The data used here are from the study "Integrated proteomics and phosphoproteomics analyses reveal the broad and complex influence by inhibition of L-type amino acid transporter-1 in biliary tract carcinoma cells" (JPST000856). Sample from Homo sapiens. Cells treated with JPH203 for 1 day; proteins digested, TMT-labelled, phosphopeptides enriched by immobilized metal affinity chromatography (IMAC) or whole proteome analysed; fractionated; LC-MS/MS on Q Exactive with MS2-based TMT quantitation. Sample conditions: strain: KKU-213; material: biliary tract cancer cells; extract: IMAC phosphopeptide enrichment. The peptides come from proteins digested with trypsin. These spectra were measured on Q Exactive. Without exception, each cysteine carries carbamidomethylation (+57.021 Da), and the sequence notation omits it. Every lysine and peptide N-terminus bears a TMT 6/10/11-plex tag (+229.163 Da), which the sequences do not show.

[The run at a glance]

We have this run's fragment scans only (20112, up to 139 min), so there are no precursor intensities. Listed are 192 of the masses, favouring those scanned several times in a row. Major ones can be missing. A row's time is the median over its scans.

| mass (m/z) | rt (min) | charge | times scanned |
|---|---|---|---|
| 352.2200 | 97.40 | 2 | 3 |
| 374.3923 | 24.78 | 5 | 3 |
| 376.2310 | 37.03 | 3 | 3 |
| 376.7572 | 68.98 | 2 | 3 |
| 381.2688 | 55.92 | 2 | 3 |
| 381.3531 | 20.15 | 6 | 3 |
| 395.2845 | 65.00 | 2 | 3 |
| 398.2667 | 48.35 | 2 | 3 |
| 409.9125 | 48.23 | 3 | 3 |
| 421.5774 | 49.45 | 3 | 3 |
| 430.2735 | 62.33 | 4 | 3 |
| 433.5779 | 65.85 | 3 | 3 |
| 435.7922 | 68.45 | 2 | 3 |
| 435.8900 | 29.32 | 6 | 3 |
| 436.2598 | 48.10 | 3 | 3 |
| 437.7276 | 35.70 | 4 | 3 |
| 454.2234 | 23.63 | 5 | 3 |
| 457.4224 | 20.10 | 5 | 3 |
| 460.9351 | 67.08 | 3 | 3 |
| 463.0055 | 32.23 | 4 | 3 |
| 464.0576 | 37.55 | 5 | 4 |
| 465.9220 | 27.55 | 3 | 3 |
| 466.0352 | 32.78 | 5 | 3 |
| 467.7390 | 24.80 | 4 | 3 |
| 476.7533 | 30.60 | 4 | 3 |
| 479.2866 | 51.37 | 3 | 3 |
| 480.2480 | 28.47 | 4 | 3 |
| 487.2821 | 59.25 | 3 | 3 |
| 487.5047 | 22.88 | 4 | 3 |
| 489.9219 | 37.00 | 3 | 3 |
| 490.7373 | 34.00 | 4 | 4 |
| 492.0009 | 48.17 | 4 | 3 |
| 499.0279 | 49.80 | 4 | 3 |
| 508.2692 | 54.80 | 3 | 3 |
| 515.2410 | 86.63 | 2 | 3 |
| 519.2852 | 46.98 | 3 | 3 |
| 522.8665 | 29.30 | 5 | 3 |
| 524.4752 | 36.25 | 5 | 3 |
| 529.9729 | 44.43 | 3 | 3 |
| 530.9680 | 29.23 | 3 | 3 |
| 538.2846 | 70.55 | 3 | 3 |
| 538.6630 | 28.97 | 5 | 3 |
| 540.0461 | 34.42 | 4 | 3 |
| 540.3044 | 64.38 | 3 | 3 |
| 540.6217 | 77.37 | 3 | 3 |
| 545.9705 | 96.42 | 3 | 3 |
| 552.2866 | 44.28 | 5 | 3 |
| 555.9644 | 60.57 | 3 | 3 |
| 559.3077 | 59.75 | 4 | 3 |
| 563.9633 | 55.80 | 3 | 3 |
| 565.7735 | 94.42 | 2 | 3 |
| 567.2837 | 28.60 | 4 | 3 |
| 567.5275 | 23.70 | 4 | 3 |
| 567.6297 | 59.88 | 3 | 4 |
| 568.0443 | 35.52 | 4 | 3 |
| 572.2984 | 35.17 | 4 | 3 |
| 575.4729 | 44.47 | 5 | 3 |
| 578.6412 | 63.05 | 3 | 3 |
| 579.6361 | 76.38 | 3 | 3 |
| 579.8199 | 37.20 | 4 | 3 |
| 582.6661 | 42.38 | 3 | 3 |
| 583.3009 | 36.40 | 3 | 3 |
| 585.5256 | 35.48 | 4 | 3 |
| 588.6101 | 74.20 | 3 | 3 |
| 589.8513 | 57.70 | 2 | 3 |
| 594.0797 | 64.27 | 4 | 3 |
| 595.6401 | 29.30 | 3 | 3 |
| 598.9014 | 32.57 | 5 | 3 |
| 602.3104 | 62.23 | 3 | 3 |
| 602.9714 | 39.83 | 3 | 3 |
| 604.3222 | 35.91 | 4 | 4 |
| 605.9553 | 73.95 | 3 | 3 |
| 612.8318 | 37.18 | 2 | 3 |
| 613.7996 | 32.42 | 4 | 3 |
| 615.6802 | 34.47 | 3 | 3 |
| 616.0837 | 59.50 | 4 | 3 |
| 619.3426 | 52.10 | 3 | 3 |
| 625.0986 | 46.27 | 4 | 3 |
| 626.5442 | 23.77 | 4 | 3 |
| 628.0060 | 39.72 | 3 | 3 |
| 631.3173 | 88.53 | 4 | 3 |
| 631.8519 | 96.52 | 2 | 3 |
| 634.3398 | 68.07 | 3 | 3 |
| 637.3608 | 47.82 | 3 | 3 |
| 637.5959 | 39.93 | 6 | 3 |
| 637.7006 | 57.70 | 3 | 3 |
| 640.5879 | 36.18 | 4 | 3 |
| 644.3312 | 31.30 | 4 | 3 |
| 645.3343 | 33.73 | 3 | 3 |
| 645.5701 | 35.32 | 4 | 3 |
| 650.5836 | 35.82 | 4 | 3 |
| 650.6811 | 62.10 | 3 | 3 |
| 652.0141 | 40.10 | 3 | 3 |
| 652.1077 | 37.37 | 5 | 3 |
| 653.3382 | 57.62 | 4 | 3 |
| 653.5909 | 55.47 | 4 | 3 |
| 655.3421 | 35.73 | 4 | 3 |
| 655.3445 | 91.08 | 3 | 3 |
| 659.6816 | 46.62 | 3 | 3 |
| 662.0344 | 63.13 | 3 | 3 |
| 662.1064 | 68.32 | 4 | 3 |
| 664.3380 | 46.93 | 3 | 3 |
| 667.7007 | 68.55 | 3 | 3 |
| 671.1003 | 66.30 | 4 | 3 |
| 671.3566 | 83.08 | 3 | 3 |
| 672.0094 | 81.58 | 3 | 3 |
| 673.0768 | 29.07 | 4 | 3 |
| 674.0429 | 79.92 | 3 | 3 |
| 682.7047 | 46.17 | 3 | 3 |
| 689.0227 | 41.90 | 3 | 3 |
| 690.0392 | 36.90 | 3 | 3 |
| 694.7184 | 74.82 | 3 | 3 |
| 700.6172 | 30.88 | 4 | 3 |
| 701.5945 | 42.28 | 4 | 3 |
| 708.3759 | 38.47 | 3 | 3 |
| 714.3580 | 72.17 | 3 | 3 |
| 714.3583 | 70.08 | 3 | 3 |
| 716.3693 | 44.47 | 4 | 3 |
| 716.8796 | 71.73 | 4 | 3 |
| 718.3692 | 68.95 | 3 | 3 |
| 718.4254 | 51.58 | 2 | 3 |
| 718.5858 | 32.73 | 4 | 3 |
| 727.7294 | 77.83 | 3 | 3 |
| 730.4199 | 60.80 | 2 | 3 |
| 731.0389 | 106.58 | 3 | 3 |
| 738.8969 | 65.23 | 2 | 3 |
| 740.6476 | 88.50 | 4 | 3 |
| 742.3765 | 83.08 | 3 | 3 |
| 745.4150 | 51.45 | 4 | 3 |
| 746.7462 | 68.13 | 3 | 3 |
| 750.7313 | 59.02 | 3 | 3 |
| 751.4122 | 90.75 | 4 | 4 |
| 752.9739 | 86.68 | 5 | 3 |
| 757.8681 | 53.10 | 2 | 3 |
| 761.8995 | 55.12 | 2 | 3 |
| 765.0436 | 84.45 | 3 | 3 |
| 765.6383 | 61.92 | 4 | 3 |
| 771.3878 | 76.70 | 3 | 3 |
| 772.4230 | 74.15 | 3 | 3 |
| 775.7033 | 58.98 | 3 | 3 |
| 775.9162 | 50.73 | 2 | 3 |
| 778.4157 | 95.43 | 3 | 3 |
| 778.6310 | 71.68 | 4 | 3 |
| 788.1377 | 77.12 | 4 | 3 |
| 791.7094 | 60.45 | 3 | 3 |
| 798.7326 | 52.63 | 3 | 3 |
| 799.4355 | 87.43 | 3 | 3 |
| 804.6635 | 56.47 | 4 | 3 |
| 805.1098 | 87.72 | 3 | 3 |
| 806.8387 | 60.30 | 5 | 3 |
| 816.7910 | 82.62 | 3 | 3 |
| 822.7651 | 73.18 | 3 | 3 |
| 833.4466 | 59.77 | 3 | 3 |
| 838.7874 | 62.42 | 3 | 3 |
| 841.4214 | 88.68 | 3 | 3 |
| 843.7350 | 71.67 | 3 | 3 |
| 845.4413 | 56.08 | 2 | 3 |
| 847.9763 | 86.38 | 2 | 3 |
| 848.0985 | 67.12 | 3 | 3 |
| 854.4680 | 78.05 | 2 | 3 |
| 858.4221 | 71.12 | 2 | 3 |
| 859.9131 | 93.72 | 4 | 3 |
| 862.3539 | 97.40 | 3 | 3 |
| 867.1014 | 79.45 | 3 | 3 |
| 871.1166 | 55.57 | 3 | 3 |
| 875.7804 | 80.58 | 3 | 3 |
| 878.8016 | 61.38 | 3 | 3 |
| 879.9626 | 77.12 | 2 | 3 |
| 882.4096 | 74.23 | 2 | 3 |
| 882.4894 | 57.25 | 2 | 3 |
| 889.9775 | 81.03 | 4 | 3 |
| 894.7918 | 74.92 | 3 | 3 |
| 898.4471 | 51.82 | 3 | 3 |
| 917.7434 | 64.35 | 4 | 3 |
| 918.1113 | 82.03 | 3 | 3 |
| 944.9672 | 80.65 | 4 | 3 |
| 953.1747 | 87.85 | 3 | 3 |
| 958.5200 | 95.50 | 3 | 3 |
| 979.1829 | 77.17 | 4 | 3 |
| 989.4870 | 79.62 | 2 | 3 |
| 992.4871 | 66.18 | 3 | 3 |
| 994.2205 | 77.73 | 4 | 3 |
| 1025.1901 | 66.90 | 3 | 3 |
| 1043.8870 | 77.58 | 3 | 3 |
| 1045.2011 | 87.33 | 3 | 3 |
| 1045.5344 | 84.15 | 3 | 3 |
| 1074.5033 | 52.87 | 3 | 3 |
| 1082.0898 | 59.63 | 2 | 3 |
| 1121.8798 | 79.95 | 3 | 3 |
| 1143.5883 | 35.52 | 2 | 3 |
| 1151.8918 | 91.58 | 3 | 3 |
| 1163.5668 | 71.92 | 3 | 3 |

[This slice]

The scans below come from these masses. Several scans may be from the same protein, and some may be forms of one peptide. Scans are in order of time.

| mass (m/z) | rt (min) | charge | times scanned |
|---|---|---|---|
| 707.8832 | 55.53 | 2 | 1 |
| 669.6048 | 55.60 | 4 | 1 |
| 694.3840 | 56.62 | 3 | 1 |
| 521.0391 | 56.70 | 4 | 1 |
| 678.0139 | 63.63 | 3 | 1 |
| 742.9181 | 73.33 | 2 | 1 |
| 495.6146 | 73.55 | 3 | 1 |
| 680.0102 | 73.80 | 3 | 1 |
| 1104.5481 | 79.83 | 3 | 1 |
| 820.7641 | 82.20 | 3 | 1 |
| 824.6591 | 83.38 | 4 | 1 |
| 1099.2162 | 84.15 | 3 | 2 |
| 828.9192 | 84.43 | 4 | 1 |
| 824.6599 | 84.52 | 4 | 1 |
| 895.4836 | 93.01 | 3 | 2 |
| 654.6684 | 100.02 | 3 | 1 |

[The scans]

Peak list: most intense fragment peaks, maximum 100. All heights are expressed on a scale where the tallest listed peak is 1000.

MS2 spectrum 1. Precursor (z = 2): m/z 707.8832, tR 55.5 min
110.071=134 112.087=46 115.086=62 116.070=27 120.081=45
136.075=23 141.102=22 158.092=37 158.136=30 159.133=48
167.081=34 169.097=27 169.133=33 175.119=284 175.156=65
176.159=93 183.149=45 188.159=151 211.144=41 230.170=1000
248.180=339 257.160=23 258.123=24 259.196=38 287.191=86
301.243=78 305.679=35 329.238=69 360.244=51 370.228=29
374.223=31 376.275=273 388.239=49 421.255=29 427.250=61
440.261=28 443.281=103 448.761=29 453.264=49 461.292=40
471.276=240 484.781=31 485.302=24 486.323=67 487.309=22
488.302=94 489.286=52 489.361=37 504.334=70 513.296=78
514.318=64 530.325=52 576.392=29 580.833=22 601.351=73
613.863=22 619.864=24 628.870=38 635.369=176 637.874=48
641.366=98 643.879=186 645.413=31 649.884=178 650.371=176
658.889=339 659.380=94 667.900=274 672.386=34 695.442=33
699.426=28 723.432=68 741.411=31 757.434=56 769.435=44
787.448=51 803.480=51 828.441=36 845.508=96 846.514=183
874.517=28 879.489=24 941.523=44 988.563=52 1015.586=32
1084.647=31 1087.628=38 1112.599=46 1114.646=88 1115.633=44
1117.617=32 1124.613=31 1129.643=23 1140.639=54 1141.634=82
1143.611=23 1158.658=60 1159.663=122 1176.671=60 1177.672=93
Identified fragments: cleaved tag (230.170); a1 (301.243); b1 (329.238); y1 (376.275); b2 (443.281); a3 (486.323); y2 (489.361); b3 (514.318); y3 (576.392); b4 (601.351); y4-H3PO4 (645.413); b5 (672.386); b6-H3PO4 (741.411); y6-H3PO4 (803.480); b7-H3PO4 (828.441); y7-H3PO4 (874.517); b8-H3PO4 (941.523); y8-H3PO4 (988.563)
Leading candidate: VNASAS(ph)SLK, 0.90

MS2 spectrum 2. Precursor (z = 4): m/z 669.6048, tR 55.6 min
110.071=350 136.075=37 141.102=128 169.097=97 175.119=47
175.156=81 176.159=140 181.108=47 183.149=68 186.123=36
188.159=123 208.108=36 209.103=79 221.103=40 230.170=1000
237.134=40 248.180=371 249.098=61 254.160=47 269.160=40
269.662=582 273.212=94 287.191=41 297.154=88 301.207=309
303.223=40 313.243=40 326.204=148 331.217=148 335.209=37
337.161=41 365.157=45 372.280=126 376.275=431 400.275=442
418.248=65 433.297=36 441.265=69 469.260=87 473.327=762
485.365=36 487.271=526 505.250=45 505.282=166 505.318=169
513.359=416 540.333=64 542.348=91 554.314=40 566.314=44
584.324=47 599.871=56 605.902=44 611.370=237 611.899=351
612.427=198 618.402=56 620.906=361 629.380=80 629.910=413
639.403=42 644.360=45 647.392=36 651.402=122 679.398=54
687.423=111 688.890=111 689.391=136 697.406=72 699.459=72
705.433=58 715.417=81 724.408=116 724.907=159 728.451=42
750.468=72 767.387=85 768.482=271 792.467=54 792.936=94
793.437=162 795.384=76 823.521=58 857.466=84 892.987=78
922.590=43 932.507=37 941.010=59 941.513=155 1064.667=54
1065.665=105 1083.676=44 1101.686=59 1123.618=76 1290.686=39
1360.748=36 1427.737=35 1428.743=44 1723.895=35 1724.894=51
Identified fragments: immonium H (110.071); immonium Y (136.075); cleaved tag (230.170); int(PAQ) (297.154); a1 (303.223); b1 (331.217); int(AQH) (337.161); y1 (376.275); b2 (418.248); b3-H3PO4 (487.271); int(PAQHA) (505.250); y2 (505.318); b4-H3PO4 (584.324); y3 (618.402); y4-H2O (687.423); y10^2 (688.890); y10^2 iso1 (689.391); b5-H3PO4 (697.406); y4 (705.433); y11^2 (724.408); y11^2 iso1 (724.907); a5 (767.387); y5 (792.467); y12^2 (792.936); y12^2 iso1 (793.437); b5 (795.384); y15-NH3^2 (932.507); y15^2 (941.010); y8 (1123.618)
Leading candidate: TSS(ph)PIPAQHAPRPYASSLEK, 0.98
Source protein: E3 ubiquitin-protein ligase RNF31 (RNF31, Q96EP0)

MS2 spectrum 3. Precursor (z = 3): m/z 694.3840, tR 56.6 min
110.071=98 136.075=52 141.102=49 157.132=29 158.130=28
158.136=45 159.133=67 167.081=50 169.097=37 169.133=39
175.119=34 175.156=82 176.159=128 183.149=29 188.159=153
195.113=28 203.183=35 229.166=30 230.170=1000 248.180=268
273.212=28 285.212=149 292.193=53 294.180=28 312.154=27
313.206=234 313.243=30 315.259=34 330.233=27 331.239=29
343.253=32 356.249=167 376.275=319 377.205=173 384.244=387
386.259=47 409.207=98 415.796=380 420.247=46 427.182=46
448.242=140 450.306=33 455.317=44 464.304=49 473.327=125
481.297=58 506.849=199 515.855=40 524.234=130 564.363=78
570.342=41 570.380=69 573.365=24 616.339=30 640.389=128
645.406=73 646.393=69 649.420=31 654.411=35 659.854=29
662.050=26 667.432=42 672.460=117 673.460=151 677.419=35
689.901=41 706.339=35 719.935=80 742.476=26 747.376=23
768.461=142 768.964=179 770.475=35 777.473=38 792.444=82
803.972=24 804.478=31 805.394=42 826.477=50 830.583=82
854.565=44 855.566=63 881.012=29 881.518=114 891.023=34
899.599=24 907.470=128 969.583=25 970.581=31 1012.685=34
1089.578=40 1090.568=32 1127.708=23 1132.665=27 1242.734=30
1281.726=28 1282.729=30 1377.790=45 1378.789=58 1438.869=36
Identified fragments: cleaved tag (230.170); int(PPV) (294.180); int(PVD) (312.154); y1 (376.275); b1 (377.205); b2-CH4SO (384.244); int(PPVD) (409.207); y3^2 (415.796); a2 (420.247); int(PVDD) (427.182); b2 (448.242); y4-H3PO4^2 (450.306); b3-CH4SO (481.297); y5-H3PO4^2 (506.849); int(PPVDD) (524.234); y6-H3PO4^2 (564.363); b5-CH4SO (677.419); y9-H3PO4^2 (719.935); y10-H3PO4^2 (768.461); y10-H3PO4^2 iso1 (768.964); b6-CH4SO (792.444); y3 (830.583); y4-H3PO4 (899.599); b7-CH4SO (907.470); y5-H3PO4 (1012.685); y6-H3PO4 (1127.708); y7-H3PO4 (1242.734); y9-H3PO4 (1438.869)
Leading candidate: M(ox)APPVDDLS(ph)PKK, 0.98
Source protein: PHD finger protein 3 (PHF3, Q92576)

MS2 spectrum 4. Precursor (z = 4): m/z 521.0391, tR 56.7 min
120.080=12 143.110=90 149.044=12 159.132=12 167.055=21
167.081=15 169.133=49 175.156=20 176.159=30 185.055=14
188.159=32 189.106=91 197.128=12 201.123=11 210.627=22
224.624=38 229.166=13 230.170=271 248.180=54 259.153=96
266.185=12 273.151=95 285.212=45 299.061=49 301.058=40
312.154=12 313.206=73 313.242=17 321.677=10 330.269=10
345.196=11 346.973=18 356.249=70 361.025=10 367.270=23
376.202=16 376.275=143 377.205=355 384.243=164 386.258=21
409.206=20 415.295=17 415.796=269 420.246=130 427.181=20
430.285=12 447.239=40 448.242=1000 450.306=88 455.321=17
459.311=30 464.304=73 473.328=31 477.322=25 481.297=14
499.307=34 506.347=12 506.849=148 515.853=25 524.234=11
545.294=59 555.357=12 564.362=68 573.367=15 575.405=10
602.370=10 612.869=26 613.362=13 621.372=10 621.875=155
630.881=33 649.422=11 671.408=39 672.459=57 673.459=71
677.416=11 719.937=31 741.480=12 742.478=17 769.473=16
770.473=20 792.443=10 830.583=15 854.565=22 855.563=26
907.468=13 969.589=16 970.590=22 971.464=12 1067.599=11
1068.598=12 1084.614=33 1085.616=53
The same neutral mass as scan 3, at another charge and at about the same time. Shared peaks include that scan's b1, b2, y1, y3 and y3^2.
Identified fragments: int(PV-CO) (169.133); int(PV) (197.128); cleaved tag (230.170); int(PVD) (312.154); y2^2 (367.270); y1 (376.275); b1 (377.205); b2-CH4SO (384.243); int(PPVD) (409.206); y3^2 (415.796); a2 (420.246); int(PVDD) (427.181); b2 (448.242); y4-H3PO4^2 (450.306); b3-CH4SO (481.297); y5-H3PO4^2 (506.849); int(PPVDD) (524.234); b3 (545.294); y6-H3PO4^2 (564.362); y7-H3PO4^2 (621.875); y8-H3PO4^2 (671.408); b5-CH4SO (677.416); y9-H3PO4^2 (719.937); b6-CH4SO (792.443); y3 (830.583); b7-CH4SO (907.468); b7 (971.464)
Leading candidate: M(ox)APPVDDLS(ph)PKK, 0.99
Source protein: PHD finger protein 3 (PHF3, Q92576)

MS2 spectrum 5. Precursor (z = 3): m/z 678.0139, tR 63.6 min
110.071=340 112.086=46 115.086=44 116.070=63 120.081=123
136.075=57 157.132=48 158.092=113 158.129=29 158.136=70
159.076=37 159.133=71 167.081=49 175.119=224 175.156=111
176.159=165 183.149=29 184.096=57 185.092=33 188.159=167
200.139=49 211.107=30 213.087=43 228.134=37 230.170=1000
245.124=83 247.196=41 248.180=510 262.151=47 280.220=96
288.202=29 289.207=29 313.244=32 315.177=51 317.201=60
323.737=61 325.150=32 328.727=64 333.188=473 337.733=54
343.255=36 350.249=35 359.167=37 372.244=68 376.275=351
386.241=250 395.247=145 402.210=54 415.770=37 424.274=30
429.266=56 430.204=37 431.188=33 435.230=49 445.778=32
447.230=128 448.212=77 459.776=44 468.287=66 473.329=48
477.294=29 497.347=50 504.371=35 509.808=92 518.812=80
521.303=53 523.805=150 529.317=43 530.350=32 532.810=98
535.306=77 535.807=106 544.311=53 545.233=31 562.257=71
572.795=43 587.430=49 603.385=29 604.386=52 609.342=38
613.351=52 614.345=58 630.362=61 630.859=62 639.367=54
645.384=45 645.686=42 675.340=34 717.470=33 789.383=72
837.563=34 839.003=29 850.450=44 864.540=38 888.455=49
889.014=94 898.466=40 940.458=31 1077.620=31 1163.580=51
Identified fragments: immonium R-NH3 (112.086); immonium F (120.081); y1-NH3 (158.092); y1 (175.119); cleaved tag (230.170); y2-NH3 (245.124); y2 (262.151); y3-H2O (315.177); b2-H3PO4^2 (328.727); y3 (333.188); b3-H3PO4^2 (386.241); y4-NH3 (430.204); b3^2 (435.230); y4 (447.230); b4-H3PO4^2 (459.776); b5-H3PO4^2 (523.805); b5^2 (572.795); b1 (587.430); b7-H3PO4^2 (630.362); b7-H3PO4^2 iso1 (630.859)
Leading candidate: KS(ph)DFQVNLNNASR selected as M+1, 0.30
Source protein: Catenin delta-1 (CTNND1, O60716), if the peptide is right

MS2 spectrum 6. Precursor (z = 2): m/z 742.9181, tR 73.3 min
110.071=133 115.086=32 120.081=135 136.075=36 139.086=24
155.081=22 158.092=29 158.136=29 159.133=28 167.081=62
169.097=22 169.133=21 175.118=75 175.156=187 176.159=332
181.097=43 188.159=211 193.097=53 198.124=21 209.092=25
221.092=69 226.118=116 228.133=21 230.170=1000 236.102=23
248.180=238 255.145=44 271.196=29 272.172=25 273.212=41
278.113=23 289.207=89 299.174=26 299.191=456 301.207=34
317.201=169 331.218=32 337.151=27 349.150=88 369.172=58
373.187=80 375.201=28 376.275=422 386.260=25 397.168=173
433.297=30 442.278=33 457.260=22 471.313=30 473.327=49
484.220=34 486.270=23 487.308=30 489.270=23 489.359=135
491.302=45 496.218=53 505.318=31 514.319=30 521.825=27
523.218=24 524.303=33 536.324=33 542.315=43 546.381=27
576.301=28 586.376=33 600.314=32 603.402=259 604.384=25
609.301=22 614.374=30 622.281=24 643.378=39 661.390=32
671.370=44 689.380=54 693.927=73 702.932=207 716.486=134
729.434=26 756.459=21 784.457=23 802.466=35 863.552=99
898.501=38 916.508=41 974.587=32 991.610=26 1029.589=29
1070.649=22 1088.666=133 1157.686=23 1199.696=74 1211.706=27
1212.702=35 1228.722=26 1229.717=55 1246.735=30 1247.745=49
Identified fragments: immonium F (120.081); cleaved tag (230.170); a1 (369.172); int(PQF) (373.187); int(FIN) (375.201); y1 (376.275); b1 (397.168); int(PQFI) (486.270); y2 (489.359); b3-H3PO4 (524.303); y7-NH3^2 (536.324); y3-NH3 (586.376); int(PQFIN) (600.314); y3 (603.402); b3 (622.281); b4-H3PO4 (671.370); precursor-H3PO4^2 (693.927); y4 (716.486); b5-H3PO4 (784.457); y5 (863.552); b6-H3PO4 (898.501); y6-NH3 (974.587); y6 (991.610); y7 (1088.666)
Leading candidate: S(ph)PQFINLK, 0.99
Source protein: PHD finger protein 3 (PHF3, Q92576)

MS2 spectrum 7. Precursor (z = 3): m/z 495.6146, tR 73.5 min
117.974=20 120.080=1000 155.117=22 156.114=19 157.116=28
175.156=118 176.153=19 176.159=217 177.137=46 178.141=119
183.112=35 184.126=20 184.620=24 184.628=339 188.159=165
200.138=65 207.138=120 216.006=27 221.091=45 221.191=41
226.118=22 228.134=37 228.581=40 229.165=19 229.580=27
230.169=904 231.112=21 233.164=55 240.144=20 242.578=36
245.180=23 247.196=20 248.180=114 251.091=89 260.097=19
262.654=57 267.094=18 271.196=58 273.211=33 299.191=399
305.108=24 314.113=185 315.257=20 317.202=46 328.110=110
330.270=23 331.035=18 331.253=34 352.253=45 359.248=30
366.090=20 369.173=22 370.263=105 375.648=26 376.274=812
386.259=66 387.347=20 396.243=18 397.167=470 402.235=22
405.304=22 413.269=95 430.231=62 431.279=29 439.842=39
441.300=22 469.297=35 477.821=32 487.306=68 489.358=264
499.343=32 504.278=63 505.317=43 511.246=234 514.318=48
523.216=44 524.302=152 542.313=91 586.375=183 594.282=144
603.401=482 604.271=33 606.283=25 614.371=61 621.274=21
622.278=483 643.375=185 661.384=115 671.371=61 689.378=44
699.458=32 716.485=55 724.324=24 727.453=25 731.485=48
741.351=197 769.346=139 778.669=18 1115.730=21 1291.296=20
The same neutral mass as scan 6, at another charge and at about the same time. The peaks in common include that scan's b1, b3, y1, y2, y3 and y4.
Identified fragments: immonium F (120.080); int(IN-CO) (200.138); int(PQ) (226.118); int(IN) (228.134); cleaved tag (230.169); y2^2 (245.180); y1-NH3 (359.248); a1 (369.173); y1 (376.274); b2-H3PO4 (396.243); b1 (397.167); y2 (489.358); b3-H3PO4 (524.302); y3-NH3 (586.375); a3 (594.282); y3 (603.401); b3-H2O (604.271); b3 (622.278); b4-H3PO4 (671.371); y4-NH3 (699.458); y4 (716.485); a4 (741.351); b4 (769.346)
Leading candidate: S(ph)PQFINLK, 0.99
Source protein: PHD finger protein 3 (PHF3, Q92576)

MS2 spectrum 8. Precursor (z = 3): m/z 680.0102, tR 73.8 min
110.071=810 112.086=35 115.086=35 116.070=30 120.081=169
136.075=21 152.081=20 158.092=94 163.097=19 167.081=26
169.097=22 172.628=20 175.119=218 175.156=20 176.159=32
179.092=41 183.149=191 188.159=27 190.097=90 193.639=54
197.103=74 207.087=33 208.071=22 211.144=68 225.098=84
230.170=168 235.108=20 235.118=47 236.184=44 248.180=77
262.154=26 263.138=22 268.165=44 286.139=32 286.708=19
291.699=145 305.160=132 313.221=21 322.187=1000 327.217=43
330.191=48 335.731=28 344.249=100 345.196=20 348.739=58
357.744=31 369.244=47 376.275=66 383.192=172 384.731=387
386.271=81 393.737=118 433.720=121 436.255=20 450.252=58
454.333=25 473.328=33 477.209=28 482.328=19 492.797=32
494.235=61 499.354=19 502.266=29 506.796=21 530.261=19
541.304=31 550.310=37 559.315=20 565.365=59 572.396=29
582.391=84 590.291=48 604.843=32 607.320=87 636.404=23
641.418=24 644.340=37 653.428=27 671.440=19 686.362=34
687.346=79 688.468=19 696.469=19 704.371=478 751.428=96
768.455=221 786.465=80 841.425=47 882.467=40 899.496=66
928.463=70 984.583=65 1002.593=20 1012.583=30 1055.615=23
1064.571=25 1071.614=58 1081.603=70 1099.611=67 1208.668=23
Identified fragments: immonium H (110.071); immonium R-NH3 (112.086); immonium F (120.081); y1-NH3 (158.092); y1 (175.119); int(PL-CO) (183.149); b1^2 (193.639); int(SH-CO) (197.103); int(SH-H2O) (207.087); int(PL) (211.144); int(SH) (225.098); cleaved tag (230.170); int(HP) (235.118); int(PLG) (268.165); int(LGD) (286.139); b3-H3PO4^2 (291.699); y2-NH3 (305.160); y2 (322.187); b4-H3PO4^2 (327.217); int(PLGD) (383.192); b5-H3PO4^2 (384.731); b1 (386.271); b5^2 (433.720); b6-H3PO4^2 (450.252); y4-NH3 (477.209); b2-NH3 (482.328); y4 (494.235); b2 (499.354); b7-H3PO4^2 (506.796); int(PLGDF) (530.261); b8-H3PO4^2 (550.310); b3-H3PO4 (582.391); y5-NH3 (590.291); y5 (607.320); b4-H3PO4 (653.428); y6-H2O (686.362); y6-NH3 (687.346); y6 (704.371); b5-H3PO4 (768.455); y7 (841.425); b6-H3PO4 (899.496); y8 (928.463); b7-H3PO4 (1012.583); b8-H3PO4 (1099.611)
Leading candidate: RLT(ph)ADMISHPLGDFR, 0.99
Source protein: Cdc42 effector protein 1 (CDC42EP1, Q00587)

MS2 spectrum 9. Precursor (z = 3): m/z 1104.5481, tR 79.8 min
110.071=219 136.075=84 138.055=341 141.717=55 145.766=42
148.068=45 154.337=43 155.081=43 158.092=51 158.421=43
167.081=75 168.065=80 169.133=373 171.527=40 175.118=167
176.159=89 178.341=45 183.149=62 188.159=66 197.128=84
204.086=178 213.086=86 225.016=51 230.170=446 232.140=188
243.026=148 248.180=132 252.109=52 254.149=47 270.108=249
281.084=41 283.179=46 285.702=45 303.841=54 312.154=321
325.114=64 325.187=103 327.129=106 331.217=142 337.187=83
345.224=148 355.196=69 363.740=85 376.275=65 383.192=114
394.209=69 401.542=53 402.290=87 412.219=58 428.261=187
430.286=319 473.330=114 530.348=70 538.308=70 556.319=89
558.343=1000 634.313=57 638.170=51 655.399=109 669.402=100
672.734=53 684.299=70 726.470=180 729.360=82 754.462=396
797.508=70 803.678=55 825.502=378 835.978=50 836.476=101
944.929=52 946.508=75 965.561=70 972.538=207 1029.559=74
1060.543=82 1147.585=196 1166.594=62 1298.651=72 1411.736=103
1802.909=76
Identified fragments: immonium Y (136.075); int(GP) (155.081); y1-NH3 (158.092); int(PV-CO) (169.133); y1 (175.118); int(PV) (197.128); int(PD) (213.086); cleaved tag (230.170); y2 (232.140); int(GPD) (270.108); int(PVD) (312.154); int(VQP) (325.187); int(GPDG) (327.129); b1 (331.217); y3 (345.224); int(PDGL) (383.192); a2 (402.290); y4-H3PO4 (428.261); b2 (430.286); a3 (530.348); y5-H3PO4 (556.319); b3 (558.343); b4 (655.399); y6-H3PO4 (669.402); a5 (726.470); b5 (754.462); a6 (797.508); b6 (825.502); y8-H3PO4 (946.508); b8-CH4SO (965.561); b7 (972.538); b8 (1029.559); y9-H3PO4 (1060.543); y10-H3PO4 (1147.585); b11 (1298.651); b12 (1411.736); y17-H3PO4 (1802.909)
Leading candidate: TVQPVAM(ox)GPDGLPVDASSVSNNYIQT(ph)LGR, 0.99
Source protein: Catenin delta-1 (CTNND1, O60716)

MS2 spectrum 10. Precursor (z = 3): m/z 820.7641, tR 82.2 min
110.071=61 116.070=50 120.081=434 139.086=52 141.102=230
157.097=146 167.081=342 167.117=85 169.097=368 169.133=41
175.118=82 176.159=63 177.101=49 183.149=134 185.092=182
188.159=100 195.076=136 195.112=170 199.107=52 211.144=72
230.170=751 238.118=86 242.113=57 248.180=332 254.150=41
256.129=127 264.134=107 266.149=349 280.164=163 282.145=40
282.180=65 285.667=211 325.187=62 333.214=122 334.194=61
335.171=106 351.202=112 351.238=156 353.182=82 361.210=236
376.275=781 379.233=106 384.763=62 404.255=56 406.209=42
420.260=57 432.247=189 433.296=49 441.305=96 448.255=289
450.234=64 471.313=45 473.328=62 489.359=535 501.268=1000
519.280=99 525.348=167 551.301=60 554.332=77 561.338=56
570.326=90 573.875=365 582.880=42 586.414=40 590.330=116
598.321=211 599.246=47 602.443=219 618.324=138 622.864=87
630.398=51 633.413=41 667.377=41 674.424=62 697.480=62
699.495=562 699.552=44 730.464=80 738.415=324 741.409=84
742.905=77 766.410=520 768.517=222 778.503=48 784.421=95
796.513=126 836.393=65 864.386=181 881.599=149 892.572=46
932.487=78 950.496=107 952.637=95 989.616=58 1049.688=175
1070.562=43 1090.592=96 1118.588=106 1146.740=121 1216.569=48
Identified fragments: int(PA-CO) (141.102); int(PS-CO) (157.097); int(PS-H2O) (167.081); int(PP-CO) (167.117); int(PA) (169.097); int(PI-CO) (183.149); int(PS) (185.092); int(PP) (195.112); int(PI) (211.144); cleaved tag (230.170); int(APS-H2O) (238.118); int(APS) (256.129); int(PSP-H2O) (264.134); int(PPA) (266.149); int(PSP) (282.145); int(PAI) (282.180); a1 (333.214); int(PAPS) (353.182); b1 (361.210); y1 (376.275); int(PPAI) (379.233); y5-H3PO4^2 (384.763); a2 (404.255); b2 (432.247); y6-H3PO4^2 (441.305); int(PPAPS) (450.234); y2 (489.359); b3-H3PO4 (501.268); y8-H3PO4^2 (525.348); y9-H3PO4^2 (573.875); b4-H3PO4 (598.321); b3 (599.246); y3 (602.443); y9^2 (622.864); y4 (699.495); b6-H3PO4 (766.410); y5-H3PO4 (768.517); a6 (836.393); b6 (864.386); y6-H3PO4 (881.599); b8-H3PO4 (950.496); y7-H3PO4 (952.637); y8-H3PO4 (1049.688); b10-H3PO4 (1118.588); y9-H3PO4 (1146.740); b10 (1216.569)
Leading candidate: MAS(ph)PPAPSPAPPAIS(ph)PIIK, 0.98
Source protein: Cdc42 effector protein 1 (CDC42EP1, Q00587)

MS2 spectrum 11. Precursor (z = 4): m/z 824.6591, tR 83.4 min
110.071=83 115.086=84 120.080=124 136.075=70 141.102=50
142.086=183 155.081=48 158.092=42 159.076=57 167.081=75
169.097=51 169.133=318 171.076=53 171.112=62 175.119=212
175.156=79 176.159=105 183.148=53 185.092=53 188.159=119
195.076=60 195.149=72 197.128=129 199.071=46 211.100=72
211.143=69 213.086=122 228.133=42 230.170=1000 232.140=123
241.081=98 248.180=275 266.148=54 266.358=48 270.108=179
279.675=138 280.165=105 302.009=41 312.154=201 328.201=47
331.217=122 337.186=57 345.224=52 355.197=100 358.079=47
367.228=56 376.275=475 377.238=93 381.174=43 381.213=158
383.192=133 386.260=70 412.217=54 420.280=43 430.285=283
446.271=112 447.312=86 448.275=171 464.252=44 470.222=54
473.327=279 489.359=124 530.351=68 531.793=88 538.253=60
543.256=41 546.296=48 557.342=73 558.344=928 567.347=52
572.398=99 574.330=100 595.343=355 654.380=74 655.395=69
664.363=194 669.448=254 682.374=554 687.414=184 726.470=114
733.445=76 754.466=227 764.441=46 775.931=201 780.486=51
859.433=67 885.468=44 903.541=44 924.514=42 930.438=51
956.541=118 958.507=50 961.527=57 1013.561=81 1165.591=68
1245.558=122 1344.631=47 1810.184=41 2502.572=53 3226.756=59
Relative to scan 9, the neutral mass is about 16.02 Da lighter. The peaks in common include scan 9's b1, b2, b3, b4, b5, y1, y2 and y3. Shifted by that mass: that scan's b7 to 956.541, b8 to 1013.561.
Identified fragments: immonium Y (136.075); y1-NH3 (158.092); y1 (175.119); cleaved tag (230.170); y2 (232.140); int(GPD) (270.108); int(PVD) (312.154); y3-NH3 (328.201); b1 (331.217); y3 (345.224); int(PDGL) (383.192); b2 (430.285); y4 (446.271); int(PVDAS) (470.222); a3 (530.351); b3 (558.344); y5 (574.330); b4 (655.395); y6 (687.414); a5 (726.470); b5 (754.466); y7 (930.438); b7 (956.541); b8 (1013.561); y10 (1245.558); y11 (1344.631)
Leading candidate: TVQPVAMGPDGLPVDASSVSNNY(ph)IQTLGR, 0.98
Source protein: Catenin delta-1 (CTNND1, O60716)

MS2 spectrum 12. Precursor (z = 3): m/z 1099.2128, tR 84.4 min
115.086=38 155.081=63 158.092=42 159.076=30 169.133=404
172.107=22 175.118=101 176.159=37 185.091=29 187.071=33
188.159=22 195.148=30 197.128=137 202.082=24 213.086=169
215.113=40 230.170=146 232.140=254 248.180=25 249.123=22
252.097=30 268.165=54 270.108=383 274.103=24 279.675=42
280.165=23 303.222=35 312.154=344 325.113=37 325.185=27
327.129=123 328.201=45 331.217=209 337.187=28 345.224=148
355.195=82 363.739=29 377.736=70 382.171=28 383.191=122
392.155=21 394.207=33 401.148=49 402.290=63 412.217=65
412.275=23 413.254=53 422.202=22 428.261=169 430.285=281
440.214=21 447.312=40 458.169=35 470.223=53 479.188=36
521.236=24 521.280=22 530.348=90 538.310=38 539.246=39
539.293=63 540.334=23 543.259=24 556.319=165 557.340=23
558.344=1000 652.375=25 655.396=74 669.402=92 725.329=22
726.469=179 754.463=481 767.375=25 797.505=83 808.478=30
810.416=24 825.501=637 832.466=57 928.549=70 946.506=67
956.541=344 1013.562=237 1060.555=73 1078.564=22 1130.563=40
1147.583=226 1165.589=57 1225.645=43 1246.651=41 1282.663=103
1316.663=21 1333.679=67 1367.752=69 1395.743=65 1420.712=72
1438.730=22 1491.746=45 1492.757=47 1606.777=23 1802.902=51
The same neutral mass as scan 11, in a different charge state. A modification may sit on another residue here, which would move the fragments between the two sites. The peaks in common include scan 11's b3, b4, b5, b7, b8, y1, y2 and y3.
Identified fragments: int(GP) (155.081); y1-NH3 (158.092); int(AS) (159.076); int(PV-CO) (169.133); y1 (175.118); int(PD-CO) (185.091); int(DA) (187.071); int(PV) (197.128); int(SN) (202.082); int(PD) (213.086); y2-NH3 (215.113); cleaved tag (230.170); y2 (232.140); int(PVA) (268.165); int(GPD) (270.108); int(DAS) (274.103); a1 (303.222); int(PVD) (312.154); int(VQP) (325.185); int(GPDG) (327.129); y3-NH3 (328.201); b1 (331.217); y3 (345.224); int(PDGL) (383.191); int(NNY) (392.155); int(MGPD) (401.148); a2 (402.290); b2-H2O (412.275); y4-H3PO4 (428.261); b2 (430.285); int(PVDAS) (470.223); int(SNNY) (479.188); a3 (530.348); b3-H2O (540.334); y5-H3PO4 (556.319); b3 (558.344); b4 (655.396); y6-H3PO4 (669.402); a5 (726.469); b5 (754.463); y6 (767.375); a6 (797.505); b6-NH3 (808.478); b6 (825.501); y7-H3PO4 (832.466); a7 (928.549); y8-H3PO4 (946.506); b7 (956.541); b8 (1013.562); y9-H3PO4 (1060.555); y10-H3PO4 (1147.583); b10 (1225.645); y11-H3PO4 (1246.651); b11 (1282.663); y12-H3PO4 (1333.679); a12 (1367.752); b12 (1395.743); y13-H3PO4 (1420.712); y14-H3PO4 (1491.746); y14-H3PO4 iso1 (1492.757); y15-H3PO4 (1606.777); y17-H3PO4 (1802.902)
Leading candidate: TVQPVAMGPDGLPVDASSVSNNYIQT(ph)LGR, 0.99
Source protein: Catenin delta-1 (CTNND1, O60716)

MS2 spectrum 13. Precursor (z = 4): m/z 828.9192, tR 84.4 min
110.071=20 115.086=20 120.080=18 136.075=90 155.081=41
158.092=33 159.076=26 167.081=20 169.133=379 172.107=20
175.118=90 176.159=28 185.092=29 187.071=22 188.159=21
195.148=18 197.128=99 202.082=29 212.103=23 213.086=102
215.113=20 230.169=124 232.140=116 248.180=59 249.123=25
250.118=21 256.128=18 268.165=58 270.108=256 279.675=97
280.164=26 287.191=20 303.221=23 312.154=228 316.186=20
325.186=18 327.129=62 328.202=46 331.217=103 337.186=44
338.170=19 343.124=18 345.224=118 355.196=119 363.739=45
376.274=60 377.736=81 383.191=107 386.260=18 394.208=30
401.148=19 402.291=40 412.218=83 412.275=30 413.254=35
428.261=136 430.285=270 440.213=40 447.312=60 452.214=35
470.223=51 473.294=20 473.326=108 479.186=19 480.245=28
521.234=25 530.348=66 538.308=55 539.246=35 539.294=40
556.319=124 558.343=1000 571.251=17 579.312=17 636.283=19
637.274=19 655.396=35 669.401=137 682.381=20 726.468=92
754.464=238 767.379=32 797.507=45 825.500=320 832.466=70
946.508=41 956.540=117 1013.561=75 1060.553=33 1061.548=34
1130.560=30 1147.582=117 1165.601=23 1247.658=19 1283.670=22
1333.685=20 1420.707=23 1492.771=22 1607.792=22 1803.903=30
Identified fragments: immonium Y (136.075); int(GP) (155.081); y1-NH3 (158.092); int(AS) (159.076); int(PV-CO) (169.133); y1 (175.118); int(PD-CO) (185.092); int(DA) (187.071); int(PV) (197.128); int(SN) (202.082); int(PD) (213.086); y2-NH3 (215.113); cleaved tag (230.169); y2 (232.140); int(PVA) (268.165); int(GPD) (270.108); a1 (303.221); int(PVD) (312.154); int(VQP) (325.186); int(GPDG) (327.129); b1 (331.217); y3 (345.224); int(PDGL) (383.191); a2 (402.291); b2-H2O (412.275); y4-H3PO4 (428.261); b2 (430.285); int(PVDAS) (470.223); int(SNNY) (479.186); int(PDGLP) (480.245); a3 (530.348); y5-H3PO4 (556.319); b3 (558.343); y9-NH3^2 (571.251); int(PDGLPV) (579.312); y5-H2O (636.283); y5-NH3 (637.274); b4 (655.396); y6-H3PO4 (669.401); a5 (726.468); b5 (754.464); y6 (767.379); a6 (797.507); b6 (825.500); y7-H3PO4 (832.466); y8-H3PO4 (946.508); y9-H3PO4 (1060.553); y9-H3PO4 iso1 (1061.548); y10-H3PO4 (1147.582); y12-H3PO4 (1333.685); y13-H3PO4 (1420.707)
Leading candidate: TVQPVAM(ox)GPDGLPVDASSVSNNYIQT(ph)LGR selected as M+1, 0.99
Source protein: Catenin delta-1 (CTNND1, O60716)

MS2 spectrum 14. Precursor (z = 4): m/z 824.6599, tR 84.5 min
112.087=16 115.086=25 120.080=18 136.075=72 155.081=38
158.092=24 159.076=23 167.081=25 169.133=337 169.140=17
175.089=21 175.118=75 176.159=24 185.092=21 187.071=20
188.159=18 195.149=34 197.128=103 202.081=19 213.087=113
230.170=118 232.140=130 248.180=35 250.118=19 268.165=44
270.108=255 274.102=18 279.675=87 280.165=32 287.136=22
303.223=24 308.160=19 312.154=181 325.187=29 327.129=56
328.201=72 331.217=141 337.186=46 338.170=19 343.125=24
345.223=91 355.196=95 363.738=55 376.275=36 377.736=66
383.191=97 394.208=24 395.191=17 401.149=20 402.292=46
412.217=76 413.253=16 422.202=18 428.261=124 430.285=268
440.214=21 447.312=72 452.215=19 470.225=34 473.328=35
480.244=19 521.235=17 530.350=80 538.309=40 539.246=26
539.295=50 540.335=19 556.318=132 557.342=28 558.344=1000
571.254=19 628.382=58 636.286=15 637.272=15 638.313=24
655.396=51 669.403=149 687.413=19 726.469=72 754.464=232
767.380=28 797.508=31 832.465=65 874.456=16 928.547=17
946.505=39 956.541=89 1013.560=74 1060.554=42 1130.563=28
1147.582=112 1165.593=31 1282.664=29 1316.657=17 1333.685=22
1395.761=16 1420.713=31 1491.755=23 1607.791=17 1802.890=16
Same precursor as scan 11. A modification may sit on another residue here, which would move the fragments between the two sites. Shared peaks include that scan's b3, b4, b5, b7, b8, y1, y2 and y3.
Identified fragments: immonium R-NH3 (112.087); immonium Y (136.075); int(GP) (155.081); y1-NH3 (158.092); int(AS) (159.076); int(PV-CO) (169.133); y1 (175.118); int(PD-CO) (185.092); int(DA) (187.071); int(PV) (197.128); int(SN) (202.081); int(PD) (213.087); cleaved tag (230.170); y2 (232.140); int(PVA) (268.165); int(GPD) (270.108); int(DAS) (274.102); a1 (303.223); int(PVD) (312.154); int(VQP) (325.187); int(GPDG) (327.129); y3-NH3 (328.201); b1 (331.217); y3 (345.223); int(PDGL) (383.191); int(MGPD) (401.149); a2 (402.292); y4-H3PO4 (428.261); b2 (430.285); int(PVDAS) (470.225); int(PDGLP) (480.244); a3 (530.350); b3-H2O (540.335); y5-H3PO4 (556.318); b3 (558.344); y9-NH3^2 (571.254); y5-H2O (636.286); y5-NH3 (637.272); b4 (655.396); y6-H3PO4 (669.403); a5 (726.469); b5 (754.464); y6 (767.380); y7-H3PO4 (832.465); a7 (928.547); y8-H3PO4 (946.505); b7 (956.541); b8 (1013.560); y9-H3PO4 (1060.554); y10-H3PO4 (1147.582); b11 (1282.664); y12-H3PO4 (1333.685); y13-H3PO4 (1420.713); y14-H3PO4 (1491.755); y17-H3PO4 (1802.890)
Leading candidate: TVQPVAMGPDGLPVDASSVSNNYIQT(ph)LGR, 0.99
Source protein: Catenin delta-1 (CTNND1, O60716)

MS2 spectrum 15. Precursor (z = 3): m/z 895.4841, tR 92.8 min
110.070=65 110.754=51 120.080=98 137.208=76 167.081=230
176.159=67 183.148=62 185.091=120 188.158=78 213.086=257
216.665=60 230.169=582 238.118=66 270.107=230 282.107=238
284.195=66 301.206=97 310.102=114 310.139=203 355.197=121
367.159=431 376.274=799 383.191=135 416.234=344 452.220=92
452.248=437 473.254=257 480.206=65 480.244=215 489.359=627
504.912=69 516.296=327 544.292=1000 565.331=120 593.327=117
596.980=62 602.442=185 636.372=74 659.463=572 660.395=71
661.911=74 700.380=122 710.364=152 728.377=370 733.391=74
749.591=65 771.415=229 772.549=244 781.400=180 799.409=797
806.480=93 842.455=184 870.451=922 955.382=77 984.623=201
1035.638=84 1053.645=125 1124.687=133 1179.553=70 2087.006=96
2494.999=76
Identified fragments: int(PS-H2O) (167.081); int(PS) (185.091); int(PD) (213.086); cleaved tag (230.169); int(PDG) (270.107); int(GLL) (284.195); b1 (301.206); int(PPD) (310.139); int(PPDG) (367.159); y1 (376.274); int(PDGL) (383.191); b2 (416.234); b3 (473.254); int(PPDGL) (480.244); y2 (489.359); a4 (516.296); b4 (544.292); int(PPDGLL) (593.327); y3 (602.442); y4 (659.463); a6 (700.380); b6-H2O (710.364); b6 (728.377); a7 (771.415); y5 (772.549); b7-H2O (781.400); b7 (799.409); a8 (842.455); b8 (870.451); y7 (984.623); y8-H3PO4 (1053.645); y9-H3PO4 (1124.687)
Leading candidate: ADGAPSAAPPDGLLAS(ph)PDLGLLK, 0.99
Source protein: Transcription factor JunD (JUND, P17535)

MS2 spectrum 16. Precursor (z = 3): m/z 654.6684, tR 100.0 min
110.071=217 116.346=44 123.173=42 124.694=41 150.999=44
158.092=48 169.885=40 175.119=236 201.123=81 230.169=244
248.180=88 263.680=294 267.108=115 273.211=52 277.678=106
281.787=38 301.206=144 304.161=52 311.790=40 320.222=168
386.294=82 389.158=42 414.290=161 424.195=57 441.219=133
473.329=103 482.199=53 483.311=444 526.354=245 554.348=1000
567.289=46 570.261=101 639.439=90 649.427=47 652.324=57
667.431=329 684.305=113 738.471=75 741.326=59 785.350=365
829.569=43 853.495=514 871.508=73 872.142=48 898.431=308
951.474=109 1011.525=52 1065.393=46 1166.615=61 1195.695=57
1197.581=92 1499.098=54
Identified fragments: immonium H (110.071); y1-NH3 (158.092); y1 (175.119); cleaved tag (230.169); int(EH) (267.108); a1 (273.211); b1 (301.206); y2 (304.161); a2 (386.294); b2 (414.290); y3-NH3 (424.195); y3 (441.219); int(TNEH) (482.199); b3-H3PO4 (483.311); b4-H3PO4 (554.348); y4 (570.261); b4 (652.324); b5-H3PO4 (667.431); y5 (684.305); b6-H3PO4 (738.471); y6 (785.350); b7-H3PO4 (853.495); y7 (898.431); b7 (951.474); y8 (1011.525); y10 (1197.581)
Leading candidate: ALS(ph)AIADLLTNEHER, 0.99
Source protein: Catenin delta-1 (CTNND1, O60716)

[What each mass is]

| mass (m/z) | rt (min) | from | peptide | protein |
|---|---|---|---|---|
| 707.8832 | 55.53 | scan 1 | VNASAS(ph)SLK | - |
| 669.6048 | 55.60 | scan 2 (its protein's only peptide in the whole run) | TSS(ph)PIPAQHAPRPYASSLEK | RNF31 (rests on one peptide) |
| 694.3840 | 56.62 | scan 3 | M(ox)APPVDDLS(ph)PKK | PHF3 |
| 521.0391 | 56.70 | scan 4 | M(ox)APPVDDLS(ph)PKK | PHF3 |
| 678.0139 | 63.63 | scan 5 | KS(ph)DFQVNLNNASR selected as M+1 (only a guess) | CTNND1, if the peptide is right |
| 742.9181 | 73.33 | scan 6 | S(ph)PQFINLK | PHF3 |
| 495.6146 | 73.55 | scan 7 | S(ph)PQFINLK | PHF3 |
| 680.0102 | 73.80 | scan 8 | RLT(ph)ADMISHPLGDFR | CDC42EP1 |
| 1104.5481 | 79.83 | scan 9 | TVQPVAM(ox)GPDGLPVDASSVSNNYIQT(ph)LGR | CTNND1 |
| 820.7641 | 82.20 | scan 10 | MAS(ph)PPAPSPAPPAIS(ph)PIIK | CDC42EP1 |
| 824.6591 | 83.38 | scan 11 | TVQPVAMGPDGLPVDASSVSNNY(ph)IQTLGR | CTNND1 |
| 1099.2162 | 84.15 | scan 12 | TVQPVAMGPDGLPVDASSVSNNYIQT(ph)LGR | CTNND1 |
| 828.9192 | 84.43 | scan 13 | TVQPVAM(ox)GPDGLPVDASSVSNNYIQT(ph)LGR selected as M+1 | CTNND1 |
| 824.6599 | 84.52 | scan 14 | TVQPVAMGPDGLPVDASSVSNNYIQT(ph)LGR | CTNND1 |
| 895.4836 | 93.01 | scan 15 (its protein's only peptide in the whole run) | ADGAPSAAPPDGLLAS(ph)PDLGLLK | JUND (rests on one peptide) |
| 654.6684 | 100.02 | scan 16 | ALS(ph)AIADLLTNEHER | CTNND1 |

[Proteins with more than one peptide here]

- Scans 3, 4, 6 and 7: 2 peptides of PHD finger protein 3 (PHF3, Q92576). These scans cover residues 1125-1136 and 1642-1649 of its 2039 residues.
- Scans 8 and 10: 2 peptides of Cdc42 effector protein 1 (CDC42EP1, Q00587). These scans cover residues 32-46 and 99-117 of its 391 residues.
- Scans 9, 11, 12, 13, 14 and 16: 2 peptides of Catenin delta-1 (CTNND1, O60716). These scans cover residues 152-180 and 711-725 of its 968 residues. Scan 5 may belong here too.